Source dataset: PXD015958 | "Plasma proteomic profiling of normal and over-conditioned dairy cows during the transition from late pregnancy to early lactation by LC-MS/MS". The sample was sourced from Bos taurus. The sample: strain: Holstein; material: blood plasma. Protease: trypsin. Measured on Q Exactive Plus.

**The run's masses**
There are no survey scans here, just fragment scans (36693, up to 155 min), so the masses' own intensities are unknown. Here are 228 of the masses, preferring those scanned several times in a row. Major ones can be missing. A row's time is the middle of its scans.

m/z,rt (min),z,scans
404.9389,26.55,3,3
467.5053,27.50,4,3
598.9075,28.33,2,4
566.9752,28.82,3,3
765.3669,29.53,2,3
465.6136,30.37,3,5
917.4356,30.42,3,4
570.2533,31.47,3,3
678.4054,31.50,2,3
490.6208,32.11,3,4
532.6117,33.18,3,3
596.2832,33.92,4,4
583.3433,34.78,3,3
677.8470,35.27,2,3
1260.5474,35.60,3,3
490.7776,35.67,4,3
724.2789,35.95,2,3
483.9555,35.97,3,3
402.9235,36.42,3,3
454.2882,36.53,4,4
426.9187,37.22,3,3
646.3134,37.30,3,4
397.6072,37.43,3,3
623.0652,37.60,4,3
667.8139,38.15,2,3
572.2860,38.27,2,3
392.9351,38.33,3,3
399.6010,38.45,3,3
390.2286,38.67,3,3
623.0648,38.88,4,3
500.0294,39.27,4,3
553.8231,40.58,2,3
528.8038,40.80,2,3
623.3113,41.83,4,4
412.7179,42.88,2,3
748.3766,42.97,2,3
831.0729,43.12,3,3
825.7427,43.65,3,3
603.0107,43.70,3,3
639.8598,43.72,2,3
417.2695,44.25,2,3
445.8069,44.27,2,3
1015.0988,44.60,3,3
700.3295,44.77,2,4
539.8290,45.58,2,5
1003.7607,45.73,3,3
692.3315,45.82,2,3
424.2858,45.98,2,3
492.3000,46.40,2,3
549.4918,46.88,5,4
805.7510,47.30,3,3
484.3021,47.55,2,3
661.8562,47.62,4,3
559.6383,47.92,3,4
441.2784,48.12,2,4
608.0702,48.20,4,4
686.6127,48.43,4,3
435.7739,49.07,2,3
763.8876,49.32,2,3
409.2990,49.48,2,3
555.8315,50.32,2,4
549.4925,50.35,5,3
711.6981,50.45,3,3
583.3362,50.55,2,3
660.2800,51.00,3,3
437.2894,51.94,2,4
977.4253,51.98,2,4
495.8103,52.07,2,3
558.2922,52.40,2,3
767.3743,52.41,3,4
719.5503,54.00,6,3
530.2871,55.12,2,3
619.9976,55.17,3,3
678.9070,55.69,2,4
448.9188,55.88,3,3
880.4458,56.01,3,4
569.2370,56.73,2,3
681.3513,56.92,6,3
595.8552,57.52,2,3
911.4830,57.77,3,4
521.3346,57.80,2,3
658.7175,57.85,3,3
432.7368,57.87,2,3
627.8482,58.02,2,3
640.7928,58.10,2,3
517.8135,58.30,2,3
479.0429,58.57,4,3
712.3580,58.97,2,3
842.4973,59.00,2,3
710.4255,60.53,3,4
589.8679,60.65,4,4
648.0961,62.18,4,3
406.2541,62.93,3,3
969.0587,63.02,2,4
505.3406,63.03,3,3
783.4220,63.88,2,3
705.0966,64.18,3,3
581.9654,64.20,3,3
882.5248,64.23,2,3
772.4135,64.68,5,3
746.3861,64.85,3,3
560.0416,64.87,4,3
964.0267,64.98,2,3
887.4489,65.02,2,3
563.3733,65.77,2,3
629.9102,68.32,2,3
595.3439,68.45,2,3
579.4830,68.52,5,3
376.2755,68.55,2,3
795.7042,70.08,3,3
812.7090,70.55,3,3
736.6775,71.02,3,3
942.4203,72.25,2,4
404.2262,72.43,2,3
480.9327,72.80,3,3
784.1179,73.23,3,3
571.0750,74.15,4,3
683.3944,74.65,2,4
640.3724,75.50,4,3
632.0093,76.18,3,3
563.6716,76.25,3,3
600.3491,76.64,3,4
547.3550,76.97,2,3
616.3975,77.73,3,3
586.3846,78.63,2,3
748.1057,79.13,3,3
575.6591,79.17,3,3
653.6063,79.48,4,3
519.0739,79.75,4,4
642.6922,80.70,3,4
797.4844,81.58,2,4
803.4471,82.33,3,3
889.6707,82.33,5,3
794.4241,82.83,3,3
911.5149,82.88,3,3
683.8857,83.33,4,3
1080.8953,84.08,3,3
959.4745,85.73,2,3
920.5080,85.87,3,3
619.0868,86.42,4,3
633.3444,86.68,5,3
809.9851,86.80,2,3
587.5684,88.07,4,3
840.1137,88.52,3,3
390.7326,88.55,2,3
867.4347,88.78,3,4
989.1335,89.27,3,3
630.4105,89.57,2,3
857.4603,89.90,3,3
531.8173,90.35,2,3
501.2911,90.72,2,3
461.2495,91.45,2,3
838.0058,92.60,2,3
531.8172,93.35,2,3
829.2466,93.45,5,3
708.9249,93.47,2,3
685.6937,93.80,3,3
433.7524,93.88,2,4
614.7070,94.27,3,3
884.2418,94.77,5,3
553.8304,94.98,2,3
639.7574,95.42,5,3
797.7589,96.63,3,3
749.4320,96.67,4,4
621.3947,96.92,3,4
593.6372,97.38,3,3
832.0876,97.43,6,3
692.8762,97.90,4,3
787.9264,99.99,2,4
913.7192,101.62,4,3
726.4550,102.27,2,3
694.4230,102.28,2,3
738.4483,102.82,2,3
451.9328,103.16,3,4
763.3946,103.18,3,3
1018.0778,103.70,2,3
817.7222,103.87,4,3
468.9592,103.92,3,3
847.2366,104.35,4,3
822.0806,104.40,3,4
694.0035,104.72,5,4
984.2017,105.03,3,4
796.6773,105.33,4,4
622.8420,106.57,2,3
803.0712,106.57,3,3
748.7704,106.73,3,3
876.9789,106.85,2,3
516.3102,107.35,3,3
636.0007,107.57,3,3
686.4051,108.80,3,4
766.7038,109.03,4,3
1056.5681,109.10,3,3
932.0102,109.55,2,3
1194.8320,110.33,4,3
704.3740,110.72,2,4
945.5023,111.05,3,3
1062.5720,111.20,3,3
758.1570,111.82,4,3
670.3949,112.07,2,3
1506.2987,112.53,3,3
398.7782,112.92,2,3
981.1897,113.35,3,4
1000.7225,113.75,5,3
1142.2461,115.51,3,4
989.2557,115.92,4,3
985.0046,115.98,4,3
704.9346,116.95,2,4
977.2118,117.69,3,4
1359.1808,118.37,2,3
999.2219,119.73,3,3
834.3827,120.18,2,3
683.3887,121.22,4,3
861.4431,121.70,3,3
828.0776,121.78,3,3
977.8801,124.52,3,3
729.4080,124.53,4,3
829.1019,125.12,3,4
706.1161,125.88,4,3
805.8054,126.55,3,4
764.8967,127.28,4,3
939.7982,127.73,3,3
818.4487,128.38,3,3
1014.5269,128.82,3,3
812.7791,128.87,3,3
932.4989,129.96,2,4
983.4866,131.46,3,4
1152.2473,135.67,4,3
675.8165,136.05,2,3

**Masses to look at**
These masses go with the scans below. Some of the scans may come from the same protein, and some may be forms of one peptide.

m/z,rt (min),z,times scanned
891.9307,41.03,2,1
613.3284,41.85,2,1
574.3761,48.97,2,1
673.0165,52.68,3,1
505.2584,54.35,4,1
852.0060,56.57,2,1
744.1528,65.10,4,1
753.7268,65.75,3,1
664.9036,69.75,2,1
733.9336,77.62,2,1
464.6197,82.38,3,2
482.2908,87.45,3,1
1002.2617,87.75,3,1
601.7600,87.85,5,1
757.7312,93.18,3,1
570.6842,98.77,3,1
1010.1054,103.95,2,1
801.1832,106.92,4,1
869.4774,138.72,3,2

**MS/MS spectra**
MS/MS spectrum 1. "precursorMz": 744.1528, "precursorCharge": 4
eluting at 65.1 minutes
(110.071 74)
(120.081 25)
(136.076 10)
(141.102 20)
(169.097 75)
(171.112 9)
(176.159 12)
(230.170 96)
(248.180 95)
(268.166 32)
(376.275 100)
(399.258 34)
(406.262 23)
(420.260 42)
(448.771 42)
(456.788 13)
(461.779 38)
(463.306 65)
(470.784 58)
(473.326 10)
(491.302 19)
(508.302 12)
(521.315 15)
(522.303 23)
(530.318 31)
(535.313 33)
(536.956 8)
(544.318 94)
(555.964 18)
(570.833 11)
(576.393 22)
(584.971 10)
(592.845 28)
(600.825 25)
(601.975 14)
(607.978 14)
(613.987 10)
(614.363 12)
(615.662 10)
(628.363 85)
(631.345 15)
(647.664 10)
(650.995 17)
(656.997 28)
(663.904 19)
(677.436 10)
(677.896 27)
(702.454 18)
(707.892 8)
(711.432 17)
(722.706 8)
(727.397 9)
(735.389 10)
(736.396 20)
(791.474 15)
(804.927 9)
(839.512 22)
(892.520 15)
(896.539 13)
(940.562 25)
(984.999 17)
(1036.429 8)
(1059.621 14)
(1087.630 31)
Interpreted peaks: 376.275 y1 | 230.170 tag ion | 110.071 imm(H) | 463.306 y2 | 656.997 b17^3 | 600.825 b9^2 | 576.393 y3 | 736.396 b12^2 | 555.964 b14^3 | 984.999 b17^2 | 791.474 y5 | 892.520 y6 | 613.987 b16^3 | 584.971 b15^3 | 677.436 y4 | 727.397 b12-H2O^2 | 804.927 b13^2 | 707.892 b11^2 | 536.956 b13^3
Sequence: (tmt)-VREEGTGLELTGHGSSEITNTLSK(tmt)
Estimated probability: 99%
Close rivals: none

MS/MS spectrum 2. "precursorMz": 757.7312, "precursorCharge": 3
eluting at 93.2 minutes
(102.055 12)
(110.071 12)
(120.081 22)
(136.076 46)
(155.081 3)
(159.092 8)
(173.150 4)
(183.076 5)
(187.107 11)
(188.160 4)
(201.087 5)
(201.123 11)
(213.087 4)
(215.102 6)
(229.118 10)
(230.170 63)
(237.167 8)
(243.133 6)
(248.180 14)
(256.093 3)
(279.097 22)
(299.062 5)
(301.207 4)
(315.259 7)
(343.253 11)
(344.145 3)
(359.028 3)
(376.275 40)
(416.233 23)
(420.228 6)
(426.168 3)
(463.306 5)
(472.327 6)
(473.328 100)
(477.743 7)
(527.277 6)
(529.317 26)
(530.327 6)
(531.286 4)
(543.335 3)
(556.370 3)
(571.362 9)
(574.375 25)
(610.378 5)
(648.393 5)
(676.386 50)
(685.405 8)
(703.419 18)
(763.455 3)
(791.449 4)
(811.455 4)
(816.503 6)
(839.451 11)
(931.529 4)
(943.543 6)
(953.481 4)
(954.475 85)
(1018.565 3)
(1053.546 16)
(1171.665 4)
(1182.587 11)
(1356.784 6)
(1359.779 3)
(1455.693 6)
Interpreted peaks: 473.328 y2 | 954.475 b6 | 230.170 tag ion | 676.386 b4 | 136.076 imm(Y) | 376.275 y1 | 529.317 b3 | 574.375 y3 | 416.233 b2 | 279.097 internal-YD | 120.081 imm(F) | 703.419 y4 | 1053.546 b7 | 102.055 imm(E) | 187.107 internal-DV-CO | 1182.587 b8 | 839.451 b5 | 201.123 internal-DL-CO | 229.118 internal-DL | 685.405 y4-H2O | 237.167 y2^2 | 1455.693 b11 | 816.503 y5 | 215.102 internal-DV | 243.133 internal-LE | 183.076 internal-EA-H2O | 201.087 internal-EA | 648.393 a4 | 301.207 b1 | 931.529 y6 | 811.455 a5 | 1018.565 y7 | 426.168 internal-FYD | 344.145 internal-DVE | 556.370 y3-H2O
Sequence: (tmt)-ADLFYDVEASDLETPK(tmt)
Estimated probability: 99%
Close rivals: none

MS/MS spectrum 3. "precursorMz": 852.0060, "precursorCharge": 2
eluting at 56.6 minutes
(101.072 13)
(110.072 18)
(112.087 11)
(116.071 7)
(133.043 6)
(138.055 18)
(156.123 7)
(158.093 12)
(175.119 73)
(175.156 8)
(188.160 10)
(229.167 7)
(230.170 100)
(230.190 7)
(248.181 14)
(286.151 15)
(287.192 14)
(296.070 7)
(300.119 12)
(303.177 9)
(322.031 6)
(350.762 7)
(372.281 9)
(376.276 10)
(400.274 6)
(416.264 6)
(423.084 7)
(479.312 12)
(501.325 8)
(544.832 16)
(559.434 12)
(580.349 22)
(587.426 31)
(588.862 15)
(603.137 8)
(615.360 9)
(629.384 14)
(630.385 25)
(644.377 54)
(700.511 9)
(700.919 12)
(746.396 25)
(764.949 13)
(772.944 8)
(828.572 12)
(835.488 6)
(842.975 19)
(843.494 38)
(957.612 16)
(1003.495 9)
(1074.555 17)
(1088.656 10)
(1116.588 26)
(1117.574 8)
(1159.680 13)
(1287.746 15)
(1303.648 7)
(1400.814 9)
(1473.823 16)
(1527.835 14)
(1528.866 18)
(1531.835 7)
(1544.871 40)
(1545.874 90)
Interpreted peaks: 230.170 tag ion | 175.119 y1 | 644.377 b7^2 | 843.494 p-NH3^2 | 587.426 b1 | 1116.588 y9 | 746.396 y6 | 580.349 b6^2 | 544.832 b5^2 | 957.612 b4 | 286.151 y2-NH3 | 1287.746 b7 | 1159.680 b6 | 764.949 b9^2 | 101.072 imm(Q) | 700.919 b8^2 | 559.434 a1 | 158.093 y1-NH3 | 828.572 b3 | 112.087 imm(R-NH3) | 1088.656 b5 | 615.360 y5 | 700.511 b2 | 1003.495 y8 | 303.177 y2 | 416.264 y3
Sequence: (tmt)-K(tmt)LQEMAQIQR
Estimated probability: 99%
Close rivals: none

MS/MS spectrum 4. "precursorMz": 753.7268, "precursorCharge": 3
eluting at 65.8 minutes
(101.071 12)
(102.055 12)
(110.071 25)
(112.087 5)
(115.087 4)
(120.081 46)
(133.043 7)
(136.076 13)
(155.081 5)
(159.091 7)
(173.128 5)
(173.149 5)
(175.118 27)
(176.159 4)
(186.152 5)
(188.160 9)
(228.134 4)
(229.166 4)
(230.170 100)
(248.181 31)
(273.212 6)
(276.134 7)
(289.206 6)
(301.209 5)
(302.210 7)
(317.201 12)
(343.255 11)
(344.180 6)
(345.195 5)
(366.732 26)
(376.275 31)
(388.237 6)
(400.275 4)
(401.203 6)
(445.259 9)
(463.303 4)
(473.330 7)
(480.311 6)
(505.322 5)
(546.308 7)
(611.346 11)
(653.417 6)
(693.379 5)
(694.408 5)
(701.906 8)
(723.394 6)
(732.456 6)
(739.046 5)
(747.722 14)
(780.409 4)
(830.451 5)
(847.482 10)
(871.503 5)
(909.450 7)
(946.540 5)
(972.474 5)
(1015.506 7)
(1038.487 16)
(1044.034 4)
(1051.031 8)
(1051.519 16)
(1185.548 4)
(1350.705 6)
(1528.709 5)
Interpreted peaks: 230.170 tag ion | 120.081 imm(F) | 175.118 y1 | 366.732 y4^2 | 1038.487 b8 | 747.722 p-H2O^3 | 317.201 b1 | 101.071 imm(Q) | 102.055 imm(E) | 611.346 y8^2 | 847.482 y5 | 445.259 b3 | 302.210 y3^2 | 909.450 b7 | 546.308 b4 | 289.206 a1 | 1350.705 y9 | 732.456 y4 | 388.237 b2 | 112.087 imm(R-NH3) | 946.540 y6 | 830.451 y5-NH3 | 693.379 b5 | 1185.548 b9 | 780.409 b6
Sequence: (tmt)-SAGTFSEEFQVDEAK(tmt)R
Estimated probability: 99%
Close rivals: none

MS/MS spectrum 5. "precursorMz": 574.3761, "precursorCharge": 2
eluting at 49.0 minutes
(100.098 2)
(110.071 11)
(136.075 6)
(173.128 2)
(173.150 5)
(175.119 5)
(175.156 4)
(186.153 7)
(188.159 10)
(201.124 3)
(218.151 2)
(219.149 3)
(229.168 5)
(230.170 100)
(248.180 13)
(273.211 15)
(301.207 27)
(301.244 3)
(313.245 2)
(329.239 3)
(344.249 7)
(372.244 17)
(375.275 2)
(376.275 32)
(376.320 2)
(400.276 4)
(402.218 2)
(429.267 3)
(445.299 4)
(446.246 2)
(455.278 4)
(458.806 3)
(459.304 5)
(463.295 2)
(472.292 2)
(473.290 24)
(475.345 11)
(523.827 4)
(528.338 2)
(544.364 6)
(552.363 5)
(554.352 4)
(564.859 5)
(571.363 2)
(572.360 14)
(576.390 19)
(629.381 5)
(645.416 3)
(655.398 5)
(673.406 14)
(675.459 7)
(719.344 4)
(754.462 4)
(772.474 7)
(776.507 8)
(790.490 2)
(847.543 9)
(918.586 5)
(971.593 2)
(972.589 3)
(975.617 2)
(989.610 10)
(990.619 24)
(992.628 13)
Interpreted peaks: 230.170 tag ion | 376.275 y1 | 301.207 b1 | 473.290 b3 | 576.390 y3 | 372.244 b2 | 273.211 a1 | 572.360 b4 | 673.406 b5 | 475.345 y2 | 847.543 y6 | 776.507 y5 | 675.459 y4 | 344.249 a2 | 772.474 b6 | 544.364 a4 | 655.398 b5-H2O | 754.462 b6-H2O | 455.278 b3-H2O | 445.299 a3 | 554.352 b4-H2O | 201.124 internal-TV | 645.416 a5 | 173.128 internal-TV-CO
Sequence: (tmt)-AATVTVK(tmt)
Estimated probability: 99%
Close rivals: none

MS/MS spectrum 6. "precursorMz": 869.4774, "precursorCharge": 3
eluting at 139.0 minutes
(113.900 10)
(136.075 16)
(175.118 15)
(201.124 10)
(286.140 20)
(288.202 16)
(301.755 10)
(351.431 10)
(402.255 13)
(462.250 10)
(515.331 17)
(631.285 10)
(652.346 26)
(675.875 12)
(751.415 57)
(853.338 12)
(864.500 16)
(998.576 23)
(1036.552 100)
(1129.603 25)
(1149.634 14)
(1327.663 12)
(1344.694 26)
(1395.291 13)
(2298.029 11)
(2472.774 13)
Interpreted peaks: 1036.552 b8 | 751.415 b5 | 1344.694 y12 | 652.346 b4 | 1129.603 y9 | 998.576 y8 | 286.140 internal-LGD | 515.331 y4 | 864.500 b6 | 288.202 y2 | 136.075 imm(Y) | 175.118 y1 | 1149.634 b9 | 402.255 b2 | 1327.663 y12-NH3
Sequence: (tmt)-ATYSVLGDILGSAMQNLQNLLR
Estimated probability: 99%
Close rivals: none

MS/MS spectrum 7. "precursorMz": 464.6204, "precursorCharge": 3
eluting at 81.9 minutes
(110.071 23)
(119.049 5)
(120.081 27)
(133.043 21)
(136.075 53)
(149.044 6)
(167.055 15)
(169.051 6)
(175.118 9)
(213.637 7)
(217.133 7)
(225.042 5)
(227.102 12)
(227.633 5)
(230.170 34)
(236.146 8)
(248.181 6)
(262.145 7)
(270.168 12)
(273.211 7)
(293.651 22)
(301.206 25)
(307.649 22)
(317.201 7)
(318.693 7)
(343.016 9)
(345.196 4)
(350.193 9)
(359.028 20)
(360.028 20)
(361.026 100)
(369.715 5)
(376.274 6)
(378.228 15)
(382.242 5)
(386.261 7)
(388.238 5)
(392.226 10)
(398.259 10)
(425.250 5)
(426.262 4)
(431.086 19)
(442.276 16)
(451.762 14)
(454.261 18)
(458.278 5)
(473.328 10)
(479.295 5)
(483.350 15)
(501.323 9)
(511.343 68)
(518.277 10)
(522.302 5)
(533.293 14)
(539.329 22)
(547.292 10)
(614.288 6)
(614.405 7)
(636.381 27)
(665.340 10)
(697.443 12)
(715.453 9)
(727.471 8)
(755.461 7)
Interpreted peaks: 511.343 b3 | 230.170 tag ion | 636.381 y6 | 120.081 imm(F) | 301.206 b1 | 539.329 y5 | 442.276 y4 | 483.350 a3 | 270.168 y5^2 | 392.226 y7^2 | 398.259 b2 | 175.118 y1 | 727.471 a5 | 755.461 b5 | 318.693 y6^2 | 273.211 a1 | 522.302 y5-NH3 | 425.250 y4-NH3 | 458.278 p-H2O^3
Sequence: (tmt)-APLPFPPPGLR with an M+1 precursor
Estimated probability: 99%
Close rivals: none

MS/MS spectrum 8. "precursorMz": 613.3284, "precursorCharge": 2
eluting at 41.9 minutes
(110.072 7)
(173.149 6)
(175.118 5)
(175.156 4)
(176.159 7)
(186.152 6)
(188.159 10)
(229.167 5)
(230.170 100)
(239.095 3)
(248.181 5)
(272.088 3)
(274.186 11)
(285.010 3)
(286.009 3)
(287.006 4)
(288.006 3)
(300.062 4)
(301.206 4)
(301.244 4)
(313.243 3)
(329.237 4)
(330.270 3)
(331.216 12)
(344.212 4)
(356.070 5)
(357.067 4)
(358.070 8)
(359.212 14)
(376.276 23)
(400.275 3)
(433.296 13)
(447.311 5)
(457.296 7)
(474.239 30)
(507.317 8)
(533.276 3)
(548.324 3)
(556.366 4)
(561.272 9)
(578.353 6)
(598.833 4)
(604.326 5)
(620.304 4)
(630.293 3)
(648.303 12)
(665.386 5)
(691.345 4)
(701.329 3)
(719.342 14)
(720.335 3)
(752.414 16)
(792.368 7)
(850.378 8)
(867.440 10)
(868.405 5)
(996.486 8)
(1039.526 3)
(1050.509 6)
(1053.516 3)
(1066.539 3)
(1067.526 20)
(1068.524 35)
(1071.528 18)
Interpreted peaks: 230.170 tag ion | 474.239 b2 | 376.276 y1 | 752.414 y5 | 719.342 b5 | 359.212 b1 | 648.303 b4 | 331.216 a1 | 867.440 y6 | 561.272 b3 | 507.317 y2 | 850.378 b6 | 578.353 y3 | 604.326 p-H2O^2 | 665.386 y4 | 620.304 a4 | 691.345 a5 | 533.276 a3 | 701.329 b5-H2O | 630.293 b4-H2O
Sequence: (tmt)-EDSSAMK(tmt)
Estimated probability: 99%
Close rivals: none

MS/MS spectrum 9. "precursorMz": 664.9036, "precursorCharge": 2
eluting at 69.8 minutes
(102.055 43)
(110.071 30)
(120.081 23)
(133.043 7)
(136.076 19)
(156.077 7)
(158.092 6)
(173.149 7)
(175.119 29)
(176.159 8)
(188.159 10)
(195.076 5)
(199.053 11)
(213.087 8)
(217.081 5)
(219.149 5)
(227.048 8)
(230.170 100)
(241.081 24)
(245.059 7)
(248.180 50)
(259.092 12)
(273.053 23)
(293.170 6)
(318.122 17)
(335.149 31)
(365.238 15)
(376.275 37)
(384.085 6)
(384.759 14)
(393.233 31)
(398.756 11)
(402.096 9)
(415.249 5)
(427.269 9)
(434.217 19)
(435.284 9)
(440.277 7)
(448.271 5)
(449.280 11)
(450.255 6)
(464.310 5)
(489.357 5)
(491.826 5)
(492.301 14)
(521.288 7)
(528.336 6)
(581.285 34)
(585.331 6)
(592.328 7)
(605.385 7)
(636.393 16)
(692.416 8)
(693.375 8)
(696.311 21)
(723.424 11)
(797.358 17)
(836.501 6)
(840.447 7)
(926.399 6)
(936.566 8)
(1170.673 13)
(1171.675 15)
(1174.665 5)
Interpreted peaks: 230.170 tag ion | 376.275 y1 | 393.233 b1 | 120.081 imm(F) | 136.076 imm(Y) | 365.238 a1 | 693.375 b5 | 936.566 y7 | 592.328 b4 | 440.277 y6^2 | 521.288 b3 | 840.447 b6 | 450.255 b2 | 489.357 y2
Sequence: (tmt)-YGAATFIK(tmt)
Estimated probability: 99%
Close rivals: none
Looks chimeric with: (tmt)-YVLSPYK(tmt) (2+, m/z 664.40): 492.301 b2 | 605.385 b3 | 636.393 y3 | 692.416 b4 | 723.424 y4 | 836.501 y5

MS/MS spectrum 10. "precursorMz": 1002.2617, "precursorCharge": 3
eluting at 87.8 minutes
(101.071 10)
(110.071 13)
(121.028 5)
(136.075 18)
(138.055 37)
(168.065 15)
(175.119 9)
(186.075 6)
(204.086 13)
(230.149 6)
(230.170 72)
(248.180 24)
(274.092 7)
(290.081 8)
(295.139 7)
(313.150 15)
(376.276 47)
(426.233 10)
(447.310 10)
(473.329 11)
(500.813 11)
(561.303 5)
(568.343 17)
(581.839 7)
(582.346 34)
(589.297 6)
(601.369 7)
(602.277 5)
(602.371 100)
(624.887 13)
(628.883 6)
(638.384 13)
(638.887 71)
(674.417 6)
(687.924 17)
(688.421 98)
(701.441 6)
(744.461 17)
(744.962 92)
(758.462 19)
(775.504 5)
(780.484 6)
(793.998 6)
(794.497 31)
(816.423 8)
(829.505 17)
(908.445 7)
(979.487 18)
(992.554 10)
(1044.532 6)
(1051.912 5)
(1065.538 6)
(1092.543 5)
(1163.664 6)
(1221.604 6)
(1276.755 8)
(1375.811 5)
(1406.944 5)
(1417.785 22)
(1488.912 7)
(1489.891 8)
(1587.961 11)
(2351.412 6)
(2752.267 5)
Interpreted peaks: 602.371 y3 | 688.421 b8^2 | 744.962 b9^2 | 230.170 tag ion | 638.887 b7^2 | 376.276 y1 | 582.346 b6^2 | 794.497 b10^2 | 1417.785 y11 | 758.462 y5 | 136.075 imm(Y) | 829.505 y6 | 313.150 internal-PSQ | 500.813 b5^2 | 1587.961 b10 | 426.233 internal-PSQL | 992.554 y7 | 101.071 imm(Q) | 1276.755 b7 | 1488.912 b9 | 295.139 internal-PSQ-H2O | 1163.664 b6 | 589.297 internal-PSQLY | 701.441 y4 | 775.504 b3
Sequence: (tmt)-TSK(tmt)PQYLVLVPSQLYAGVPEK(tmt)
Estimated probability: 99%
Close rivals: none

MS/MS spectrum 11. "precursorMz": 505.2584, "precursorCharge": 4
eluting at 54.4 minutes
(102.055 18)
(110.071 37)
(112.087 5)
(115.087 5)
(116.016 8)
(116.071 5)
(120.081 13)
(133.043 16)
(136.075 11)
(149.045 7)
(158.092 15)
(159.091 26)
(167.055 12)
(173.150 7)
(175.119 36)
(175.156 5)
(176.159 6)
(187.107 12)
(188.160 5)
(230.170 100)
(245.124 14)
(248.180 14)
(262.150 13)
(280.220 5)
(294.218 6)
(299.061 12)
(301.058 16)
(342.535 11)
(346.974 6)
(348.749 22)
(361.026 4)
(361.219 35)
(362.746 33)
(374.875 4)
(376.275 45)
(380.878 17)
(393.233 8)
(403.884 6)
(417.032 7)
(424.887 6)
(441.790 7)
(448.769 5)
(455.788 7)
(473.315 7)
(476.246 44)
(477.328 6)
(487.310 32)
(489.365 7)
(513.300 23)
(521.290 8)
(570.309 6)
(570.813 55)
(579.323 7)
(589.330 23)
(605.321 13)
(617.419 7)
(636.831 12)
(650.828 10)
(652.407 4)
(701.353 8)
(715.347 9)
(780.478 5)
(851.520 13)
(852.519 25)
Interpreted peaks: 230.170 tag ion | 570.813 b5^2 | 476.246 y4 | 110.071 imm(H) | 175.119 y1 | 361.219 y3 | 362.746 b2^2 | 159.091 imm(W) | 589.330 y5 | 513.300 b4^2 | 102.055 imm(E) | 380.878 b5^3 | 133.043 imm(C(cam)) | 158.092 y1-NH3 | 245.124 y2-NH3 | 262.150 y2 | 187.107 internal-VS | 342.535 b4^3 | 650.828 b6^2 | 715.347 b7^2 | 455.788 b3^2 | 294.218 b1^2 | 112.087 imm(R-NH3)
Sequence: (tmt)-K(tmt)HWDDC(cam)ELN(deam)VSR
Estimated probability: 99%
Close rivals: none

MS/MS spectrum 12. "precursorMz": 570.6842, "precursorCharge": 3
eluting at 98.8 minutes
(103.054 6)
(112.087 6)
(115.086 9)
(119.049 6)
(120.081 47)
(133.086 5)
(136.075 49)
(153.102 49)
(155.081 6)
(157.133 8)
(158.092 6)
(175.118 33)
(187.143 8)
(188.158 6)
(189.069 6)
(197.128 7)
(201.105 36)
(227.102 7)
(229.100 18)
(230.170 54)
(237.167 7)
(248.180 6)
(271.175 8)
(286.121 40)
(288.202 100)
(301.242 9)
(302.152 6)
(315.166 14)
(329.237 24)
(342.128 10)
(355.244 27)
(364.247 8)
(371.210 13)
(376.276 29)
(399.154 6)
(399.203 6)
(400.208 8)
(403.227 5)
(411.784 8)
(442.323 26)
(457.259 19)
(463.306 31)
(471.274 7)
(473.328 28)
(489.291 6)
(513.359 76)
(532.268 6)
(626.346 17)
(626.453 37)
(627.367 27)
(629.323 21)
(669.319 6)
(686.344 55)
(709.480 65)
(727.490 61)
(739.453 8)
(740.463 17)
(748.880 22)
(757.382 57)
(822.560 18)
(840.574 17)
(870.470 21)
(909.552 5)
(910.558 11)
Interpreted peaks: 288.202 y2 | 513.359 b3 | 709.480 b5-H2O | 727.490 b5 | 757.382 y7 | 686.344 y6 | 230.170 tag ion | 175.118 y1 | 442.323 b2 | 329.237 b1 | 870.470 y8 | 629.323 y5 | 822.560 b6-H2O | 840.574 b6 | 626.346 y12-NH3^2 | 315.166 y5^2 | 342.128 internal-PED | 301.242 a1 | 271.175 y2-NH3 | 227.102 internal-PE | 155.081 internal-GP | 532.268 y4 | 112.087 imm(R-NH3) | 669.319 y6-NH3 | 158.092 y1-NH3 | 403.227 y3
Sequence: (tmt)-VIAITLLAGPEDLR
Estimated probability: 99%
Close rivals: none

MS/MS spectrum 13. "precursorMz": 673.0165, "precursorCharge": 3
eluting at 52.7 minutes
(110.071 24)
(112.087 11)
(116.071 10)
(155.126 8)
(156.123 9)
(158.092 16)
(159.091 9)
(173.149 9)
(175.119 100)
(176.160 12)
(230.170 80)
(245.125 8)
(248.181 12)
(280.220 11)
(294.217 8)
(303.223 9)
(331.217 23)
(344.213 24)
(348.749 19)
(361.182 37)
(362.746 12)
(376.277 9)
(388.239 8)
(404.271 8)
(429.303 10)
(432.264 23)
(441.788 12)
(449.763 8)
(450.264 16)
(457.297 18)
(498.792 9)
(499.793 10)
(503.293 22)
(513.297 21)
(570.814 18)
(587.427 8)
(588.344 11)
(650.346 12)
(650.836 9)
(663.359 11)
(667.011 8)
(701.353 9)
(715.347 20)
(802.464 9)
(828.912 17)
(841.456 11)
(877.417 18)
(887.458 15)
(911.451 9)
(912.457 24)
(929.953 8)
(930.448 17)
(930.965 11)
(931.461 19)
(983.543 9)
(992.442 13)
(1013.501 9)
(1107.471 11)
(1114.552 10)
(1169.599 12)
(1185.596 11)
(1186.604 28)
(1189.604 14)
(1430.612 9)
Relative to scan 11, this peptide measures about 0.98 Da lighter. The peaks in common include that scan's b1^2, b2^2, b4^2, b5^2, b7^2 and y1. Moved by the same mass: scan 11's y5 to 588.344.
Interpreted peaks: 175.119 y1 | 230.170 tag ion | 110.071 imm(H) | 513.297 b4^2 | 715.347 b7^2 | 877.417 y7 | 570.814 b5^2 | 828.912 b9^2 | 158.092 y1-NH3 | 992.442 y8 | 362.746 b2^2 | 1107.471 y9 | 112.087 imm(R-NH3) | 588.344 y5 | 1430.612 y11 | 159.091 imm(W) | 667.011 p-H2O^3 | 294.217 b1^2 | 245.125 y2-NH3 | 587.427 b1
Sequence: (tmt)-K(tmt)HWDDC(cam)ELNVSR
Estimated probability: 99%
Close rivals: none

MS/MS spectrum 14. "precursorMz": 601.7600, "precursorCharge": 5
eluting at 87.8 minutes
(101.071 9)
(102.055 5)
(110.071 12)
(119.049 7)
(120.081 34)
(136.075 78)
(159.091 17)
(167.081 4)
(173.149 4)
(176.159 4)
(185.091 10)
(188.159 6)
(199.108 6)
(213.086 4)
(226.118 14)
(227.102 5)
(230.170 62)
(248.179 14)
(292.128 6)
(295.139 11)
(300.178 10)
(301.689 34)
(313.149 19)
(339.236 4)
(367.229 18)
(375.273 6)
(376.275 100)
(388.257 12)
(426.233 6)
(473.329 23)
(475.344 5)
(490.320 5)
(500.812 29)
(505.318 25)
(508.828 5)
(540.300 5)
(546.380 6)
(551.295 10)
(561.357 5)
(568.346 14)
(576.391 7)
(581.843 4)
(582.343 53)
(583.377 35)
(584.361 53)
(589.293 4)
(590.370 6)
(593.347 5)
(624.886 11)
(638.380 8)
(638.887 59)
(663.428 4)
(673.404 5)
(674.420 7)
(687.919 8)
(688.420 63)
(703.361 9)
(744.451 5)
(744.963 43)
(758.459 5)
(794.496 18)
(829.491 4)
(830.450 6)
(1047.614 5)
Same neutral mass as scan 10, in a different charge state and at about the same time. The peaks in common include scan 10's b6^2, b7^2, b8^2, b9^2, b10^2, y1, y5 and y6.
Interpreted peaks: 376.275 y1 | 136.075 imm(Y) | 688.420 b8^2 | 230.170 tag ion | 638.887 b7^2 | 584.361 y3-H2O | 582.343 b6^2 | 744.963 b9^2 | 583.377 internal-K(tmt)PQ | 301.689 y3^2 | 500.812 b5^2 | 505.318 y2 | 313.149 internal-PSQ | 794.496 b10^2 | 226.118 internal-PQ | 388.257 b3^2 | 295.139 internal-PSQ-H2O | 185.091 internal-PS | 101.071 imm(Q) | 199.108 internal-PE-CO | 426.233 internal-PSQL | 292.128 internal-QY | 227.102 internal-PE | 758.459 y5 | 102.055 imm(E) | 829.491 y6 | 167.081 internal-PS-H2O | 589.293 internal-PSQLY
Sequence: (tmt)-TSK(tmt)PQYLVLVPSQLYAGVPEK(tmt)
Estimated probability: 99%
Close rivals: none

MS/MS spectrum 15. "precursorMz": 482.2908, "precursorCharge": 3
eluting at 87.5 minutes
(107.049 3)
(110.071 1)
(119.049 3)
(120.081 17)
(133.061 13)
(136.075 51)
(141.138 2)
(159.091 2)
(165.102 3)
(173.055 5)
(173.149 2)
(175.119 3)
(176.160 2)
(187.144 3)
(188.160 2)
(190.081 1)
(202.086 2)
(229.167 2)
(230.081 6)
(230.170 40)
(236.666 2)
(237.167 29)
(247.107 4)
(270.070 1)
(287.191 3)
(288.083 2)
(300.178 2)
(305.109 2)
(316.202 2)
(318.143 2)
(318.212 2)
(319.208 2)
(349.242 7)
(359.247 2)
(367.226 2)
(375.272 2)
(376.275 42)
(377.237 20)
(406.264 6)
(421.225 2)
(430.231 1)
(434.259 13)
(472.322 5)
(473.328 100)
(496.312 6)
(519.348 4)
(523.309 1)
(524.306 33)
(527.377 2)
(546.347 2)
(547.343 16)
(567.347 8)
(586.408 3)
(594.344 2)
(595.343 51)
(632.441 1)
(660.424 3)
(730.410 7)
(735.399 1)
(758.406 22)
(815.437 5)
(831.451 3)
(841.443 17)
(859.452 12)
Interpreted peaks: 473.328 y2 | 595.343 b3 | 136.075 imm(Y) | 376.275 y1 | 230.170 tag ion | 524.306 b2 | 237.167 y2^2 | 758.406 b4 | 377.237 b1 | 841.443 b5-H2O | 120.081 imm(F) | 859.452 b5 | 567.347 a3 | 349.242 a1 | 730.410 a4 | 496.312 a2 | 586.408 y3 | 359.247 y1-NH3
Sequence: (tmt)-FFAYTLPK(tmt)
Estimated probability: 99%
Close rivals: none

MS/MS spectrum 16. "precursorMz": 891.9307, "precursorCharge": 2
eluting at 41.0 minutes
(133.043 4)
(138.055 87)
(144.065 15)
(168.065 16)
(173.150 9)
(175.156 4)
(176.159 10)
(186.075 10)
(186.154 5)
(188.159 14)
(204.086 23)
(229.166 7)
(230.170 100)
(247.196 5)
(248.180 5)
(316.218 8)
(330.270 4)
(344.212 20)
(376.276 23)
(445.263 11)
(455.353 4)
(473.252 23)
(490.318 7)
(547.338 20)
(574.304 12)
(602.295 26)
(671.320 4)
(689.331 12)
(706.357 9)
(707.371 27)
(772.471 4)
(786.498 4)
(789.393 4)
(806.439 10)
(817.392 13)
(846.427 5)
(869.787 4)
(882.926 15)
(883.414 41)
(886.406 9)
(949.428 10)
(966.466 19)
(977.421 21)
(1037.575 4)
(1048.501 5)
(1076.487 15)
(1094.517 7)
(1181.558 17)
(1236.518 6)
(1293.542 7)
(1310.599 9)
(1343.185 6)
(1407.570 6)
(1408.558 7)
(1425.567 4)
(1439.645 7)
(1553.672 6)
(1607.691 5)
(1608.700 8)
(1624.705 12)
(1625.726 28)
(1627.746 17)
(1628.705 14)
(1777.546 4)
Interpreted peaks: 230.170 tag ion | 883.414 p-NH3^2 | 707.371 y4 | 602.295 b3 | 376.276 y1 | 473.252 b2 | 977.421 b6 | 547.338 y3 | 344.212 b1 | 966.466 y6 | 1181.558 y8 | 882.926 p-H2O^2 | 1076.487 b7 | 817.392 b5 | 574.304 a3 | 689.331 b4 | 445.263 a2 | 806.439 y5 | 949.428 a6 | 1310.599 y9 | 316.218 a1 | 1094.517 y7 | 1439.645 y10 | 490.318 y2 | 1293.542 b9 | 1236.518 b8 | 1407.570 b10 | 789.393 a5 | 133.043 imm(C(cam)) | 671.320 b4-H2O
Sequence: (tmt)-NEESQC(cam)VC(cam)GNK(tmt)
Estimated probability: 99%
Close rivals: none

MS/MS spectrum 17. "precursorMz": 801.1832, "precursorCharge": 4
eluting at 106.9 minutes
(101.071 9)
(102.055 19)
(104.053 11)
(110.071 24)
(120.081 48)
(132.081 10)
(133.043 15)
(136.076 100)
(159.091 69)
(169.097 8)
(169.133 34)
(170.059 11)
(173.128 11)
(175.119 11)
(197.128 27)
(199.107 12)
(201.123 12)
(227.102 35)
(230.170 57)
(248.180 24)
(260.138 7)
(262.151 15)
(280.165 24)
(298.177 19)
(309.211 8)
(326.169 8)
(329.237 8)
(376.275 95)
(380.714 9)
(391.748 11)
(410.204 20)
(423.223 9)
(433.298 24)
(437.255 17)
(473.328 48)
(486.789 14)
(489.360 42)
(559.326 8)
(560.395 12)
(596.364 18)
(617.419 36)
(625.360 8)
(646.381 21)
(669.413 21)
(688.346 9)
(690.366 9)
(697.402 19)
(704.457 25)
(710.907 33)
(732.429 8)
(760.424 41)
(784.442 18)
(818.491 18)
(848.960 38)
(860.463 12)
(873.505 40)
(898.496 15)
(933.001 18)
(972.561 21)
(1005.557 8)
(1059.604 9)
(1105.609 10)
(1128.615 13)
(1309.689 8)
Interpreted peaks: 136.076 imm(Y) | 376.275 y1 | 230.170 tag ion | 120.081 imm(F) | 848.960 b10^2 | 710.907 b8^2 | 433.298 y2 | 646.381 b7^2 | 102.055 imm(E) | 697.402 y4 | 784.442 b9^2 | 933.001 b12-H2O^2 | 596.364 y3 | 898.496 b11^2 | 133.043 imm(C(cam)) | 860.463 y5
Sequence: (tmt)-K(tmt)ISFLEDEFEVSVC(cam)SLYTYGK(tmt)
Estimated probability: 99%
Close rivals: none

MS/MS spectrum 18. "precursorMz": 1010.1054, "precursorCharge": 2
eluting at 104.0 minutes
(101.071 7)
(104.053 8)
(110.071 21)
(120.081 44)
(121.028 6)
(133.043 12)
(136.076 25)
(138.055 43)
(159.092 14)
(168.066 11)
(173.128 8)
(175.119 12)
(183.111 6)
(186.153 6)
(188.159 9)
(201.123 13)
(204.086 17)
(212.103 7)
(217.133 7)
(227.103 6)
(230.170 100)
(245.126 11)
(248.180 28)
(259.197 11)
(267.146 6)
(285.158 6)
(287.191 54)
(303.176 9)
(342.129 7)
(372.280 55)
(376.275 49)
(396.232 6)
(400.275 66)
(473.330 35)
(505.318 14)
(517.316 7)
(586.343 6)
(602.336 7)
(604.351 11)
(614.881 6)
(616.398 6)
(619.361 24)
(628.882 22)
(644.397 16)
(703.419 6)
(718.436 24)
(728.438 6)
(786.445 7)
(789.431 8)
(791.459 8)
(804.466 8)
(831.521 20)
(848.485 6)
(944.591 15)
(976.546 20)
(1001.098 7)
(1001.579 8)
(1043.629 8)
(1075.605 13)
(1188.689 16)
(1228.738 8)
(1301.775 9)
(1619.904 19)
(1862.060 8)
Interpreted peaks: 230.170 tag ion | 400.275 b2 | 372.280 a2 | 287.191 b1 | 376.275 y1 | 120.081 imm(F) | 718.436 y4 | 619.361 y3 | 976.546 b7 | 831.521 y5 | 1619.904 y12 | 644.397 b4 | 1188.689 b9 | 944.591 y6 | 505.318 y2 | 1075.605 b8 | 259.197 a1 | 245.126 internal-PF | 1301.775 b10 | 791.459 b5 | 1001.579 p-NH3^2 | 1228.738 y9 | 217.133 internal-PF-CO | 101.071 imm(Q) | 1001.098 p-H2O^2 | 602.336 y3-NH3 | 614.881 y9^2 | 616.398 a4 | 848.485 b6
Sequence: (tmt)-GLPFFGQVLLVNEK(tmt)
Estimated probability: 99%
Close rivals: none

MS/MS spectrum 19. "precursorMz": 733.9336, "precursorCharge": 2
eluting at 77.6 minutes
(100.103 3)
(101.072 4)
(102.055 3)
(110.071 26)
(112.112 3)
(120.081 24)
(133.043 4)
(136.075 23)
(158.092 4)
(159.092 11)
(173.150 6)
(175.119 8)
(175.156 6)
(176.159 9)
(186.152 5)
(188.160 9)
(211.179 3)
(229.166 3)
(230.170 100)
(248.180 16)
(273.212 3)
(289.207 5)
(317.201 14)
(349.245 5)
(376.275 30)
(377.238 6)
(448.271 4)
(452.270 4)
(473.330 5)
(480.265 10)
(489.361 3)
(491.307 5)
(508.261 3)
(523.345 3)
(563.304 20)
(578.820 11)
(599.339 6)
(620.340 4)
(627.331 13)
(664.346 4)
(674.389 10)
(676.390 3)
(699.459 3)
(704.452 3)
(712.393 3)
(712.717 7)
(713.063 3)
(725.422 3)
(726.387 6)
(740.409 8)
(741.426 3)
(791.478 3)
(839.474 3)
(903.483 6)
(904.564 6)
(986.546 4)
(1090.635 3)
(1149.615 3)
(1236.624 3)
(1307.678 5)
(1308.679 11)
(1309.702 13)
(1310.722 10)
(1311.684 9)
Interpreted peaks: 230.170 tag ion | 376.275 y1 | 120.081 imm(F) | 563.304 b3 | 377.238 b1 | 904.564 y6 | 349.245 a1 | 448.271 b2 | 704.452 y4 | 676.390 b4 | 489.361 y2 | 725.422 p-NH3^2 | 791.478 y5 | 1090.635 y8
Sequence: (tmt)-FADLSNTLK(tmt)
Estimated probability: 99%
Close rivals: none

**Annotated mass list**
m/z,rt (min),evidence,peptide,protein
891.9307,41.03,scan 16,(tmt)-NEESQC(cam)VC(cam)GNK(tmt),Pregnancy zone protein (F1MJK3)
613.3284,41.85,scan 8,(tmt)-EDSSAMK(tmt),Pregnancy zone protein (F1MJK3)
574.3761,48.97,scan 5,(tmt)-AATVTVK(tmt),Pregnancy zone protein (F1MJK3)
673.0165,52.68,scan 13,(tmt)-K(tmt)HWDDC(cam)ELNVSR,BTHRG
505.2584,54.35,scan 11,(tmt)-K(tmt)HWDDC(cam)ELN(deam)VSR,BTHRG
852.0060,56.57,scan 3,(tmt)-K(tmt)LQEMAQIQR,Pregnancy zone protein (F1MJK3)
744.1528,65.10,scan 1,(tmt)-VREEGTGLELTGHGSSEITNTLSK(tmt),Pregnancy zone protein (F1MJK3)
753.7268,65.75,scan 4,(tmt)-SAGTFSEEFQVDEAK(tmt)R,Pregnancy zone protein (F1MJK3)
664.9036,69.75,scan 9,(tmt)-YGAATFIK(tmt),Pregnancy zone protein (F1MJK3)
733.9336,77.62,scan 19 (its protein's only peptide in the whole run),(tmt)-FADLSNTLK(tmt),CRISP3 (rests on one peptide)
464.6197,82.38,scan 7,(tmt)-APLPFPPPGLR with an M+1 precursor,BTHRG
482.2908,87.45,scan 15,(tmt)-FFAYTLPK(tmt),BTHRG
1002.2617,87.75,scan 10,(tmt)-TSK(tmt)PQYLVLVPSQLYAGVPEK(tmt),Pregnancy zone protein (F1MJK3)
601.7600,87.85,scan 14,(tmt)-TSK(tmt)PQYLVLVPSQLYAGVPEK(tmt),Pregnancy zone protein (F1MJK3)
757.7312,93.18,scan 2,(tmt)-ADLFYDVEASDLETPK(tmt),BTHRG
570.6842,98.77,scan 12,(tmt)-VIAITLLAGPEDLR,BTHRG
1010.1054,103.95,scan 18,(tmt)-GLPFFGQVLLVNEK(tmt),Pregnancy zone protein (F1MJK3)
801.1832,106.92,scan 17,(tmt)-K(tmt)ISFLEDEFEVSVC(cam)SLYTYGK(tmt),Pregnancy zone protein (F1MJK3)
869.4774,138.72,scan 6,(tmt)-ATYSVLGDILGSAMQNLQNLLR,Pregnancy zone protein (F1MJK3)

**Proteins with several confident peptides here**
- Scans 1, 3, 4, 5, 6, 8, 9, 10, 14, 16, 17 and 18: 11 peptides of Pregnancy zone protein (LOC506828, F1MJK3). These scans cover residues 25-45, 233-253, 322-345, 358-371, 735-741, 857-867, 961-982, 1278-1285, 1289-1311 and 1413-1422 of its 1491 residues.
- Scans 2, 7, 11, 12, 13 and 15: 5 peptides of Histidine-rich glycoprotein (BTHRG, Q9BGU1). These scans cover residues 87-98, 110-123, 223-238, 319-329 and 539-546 of its 546 residues.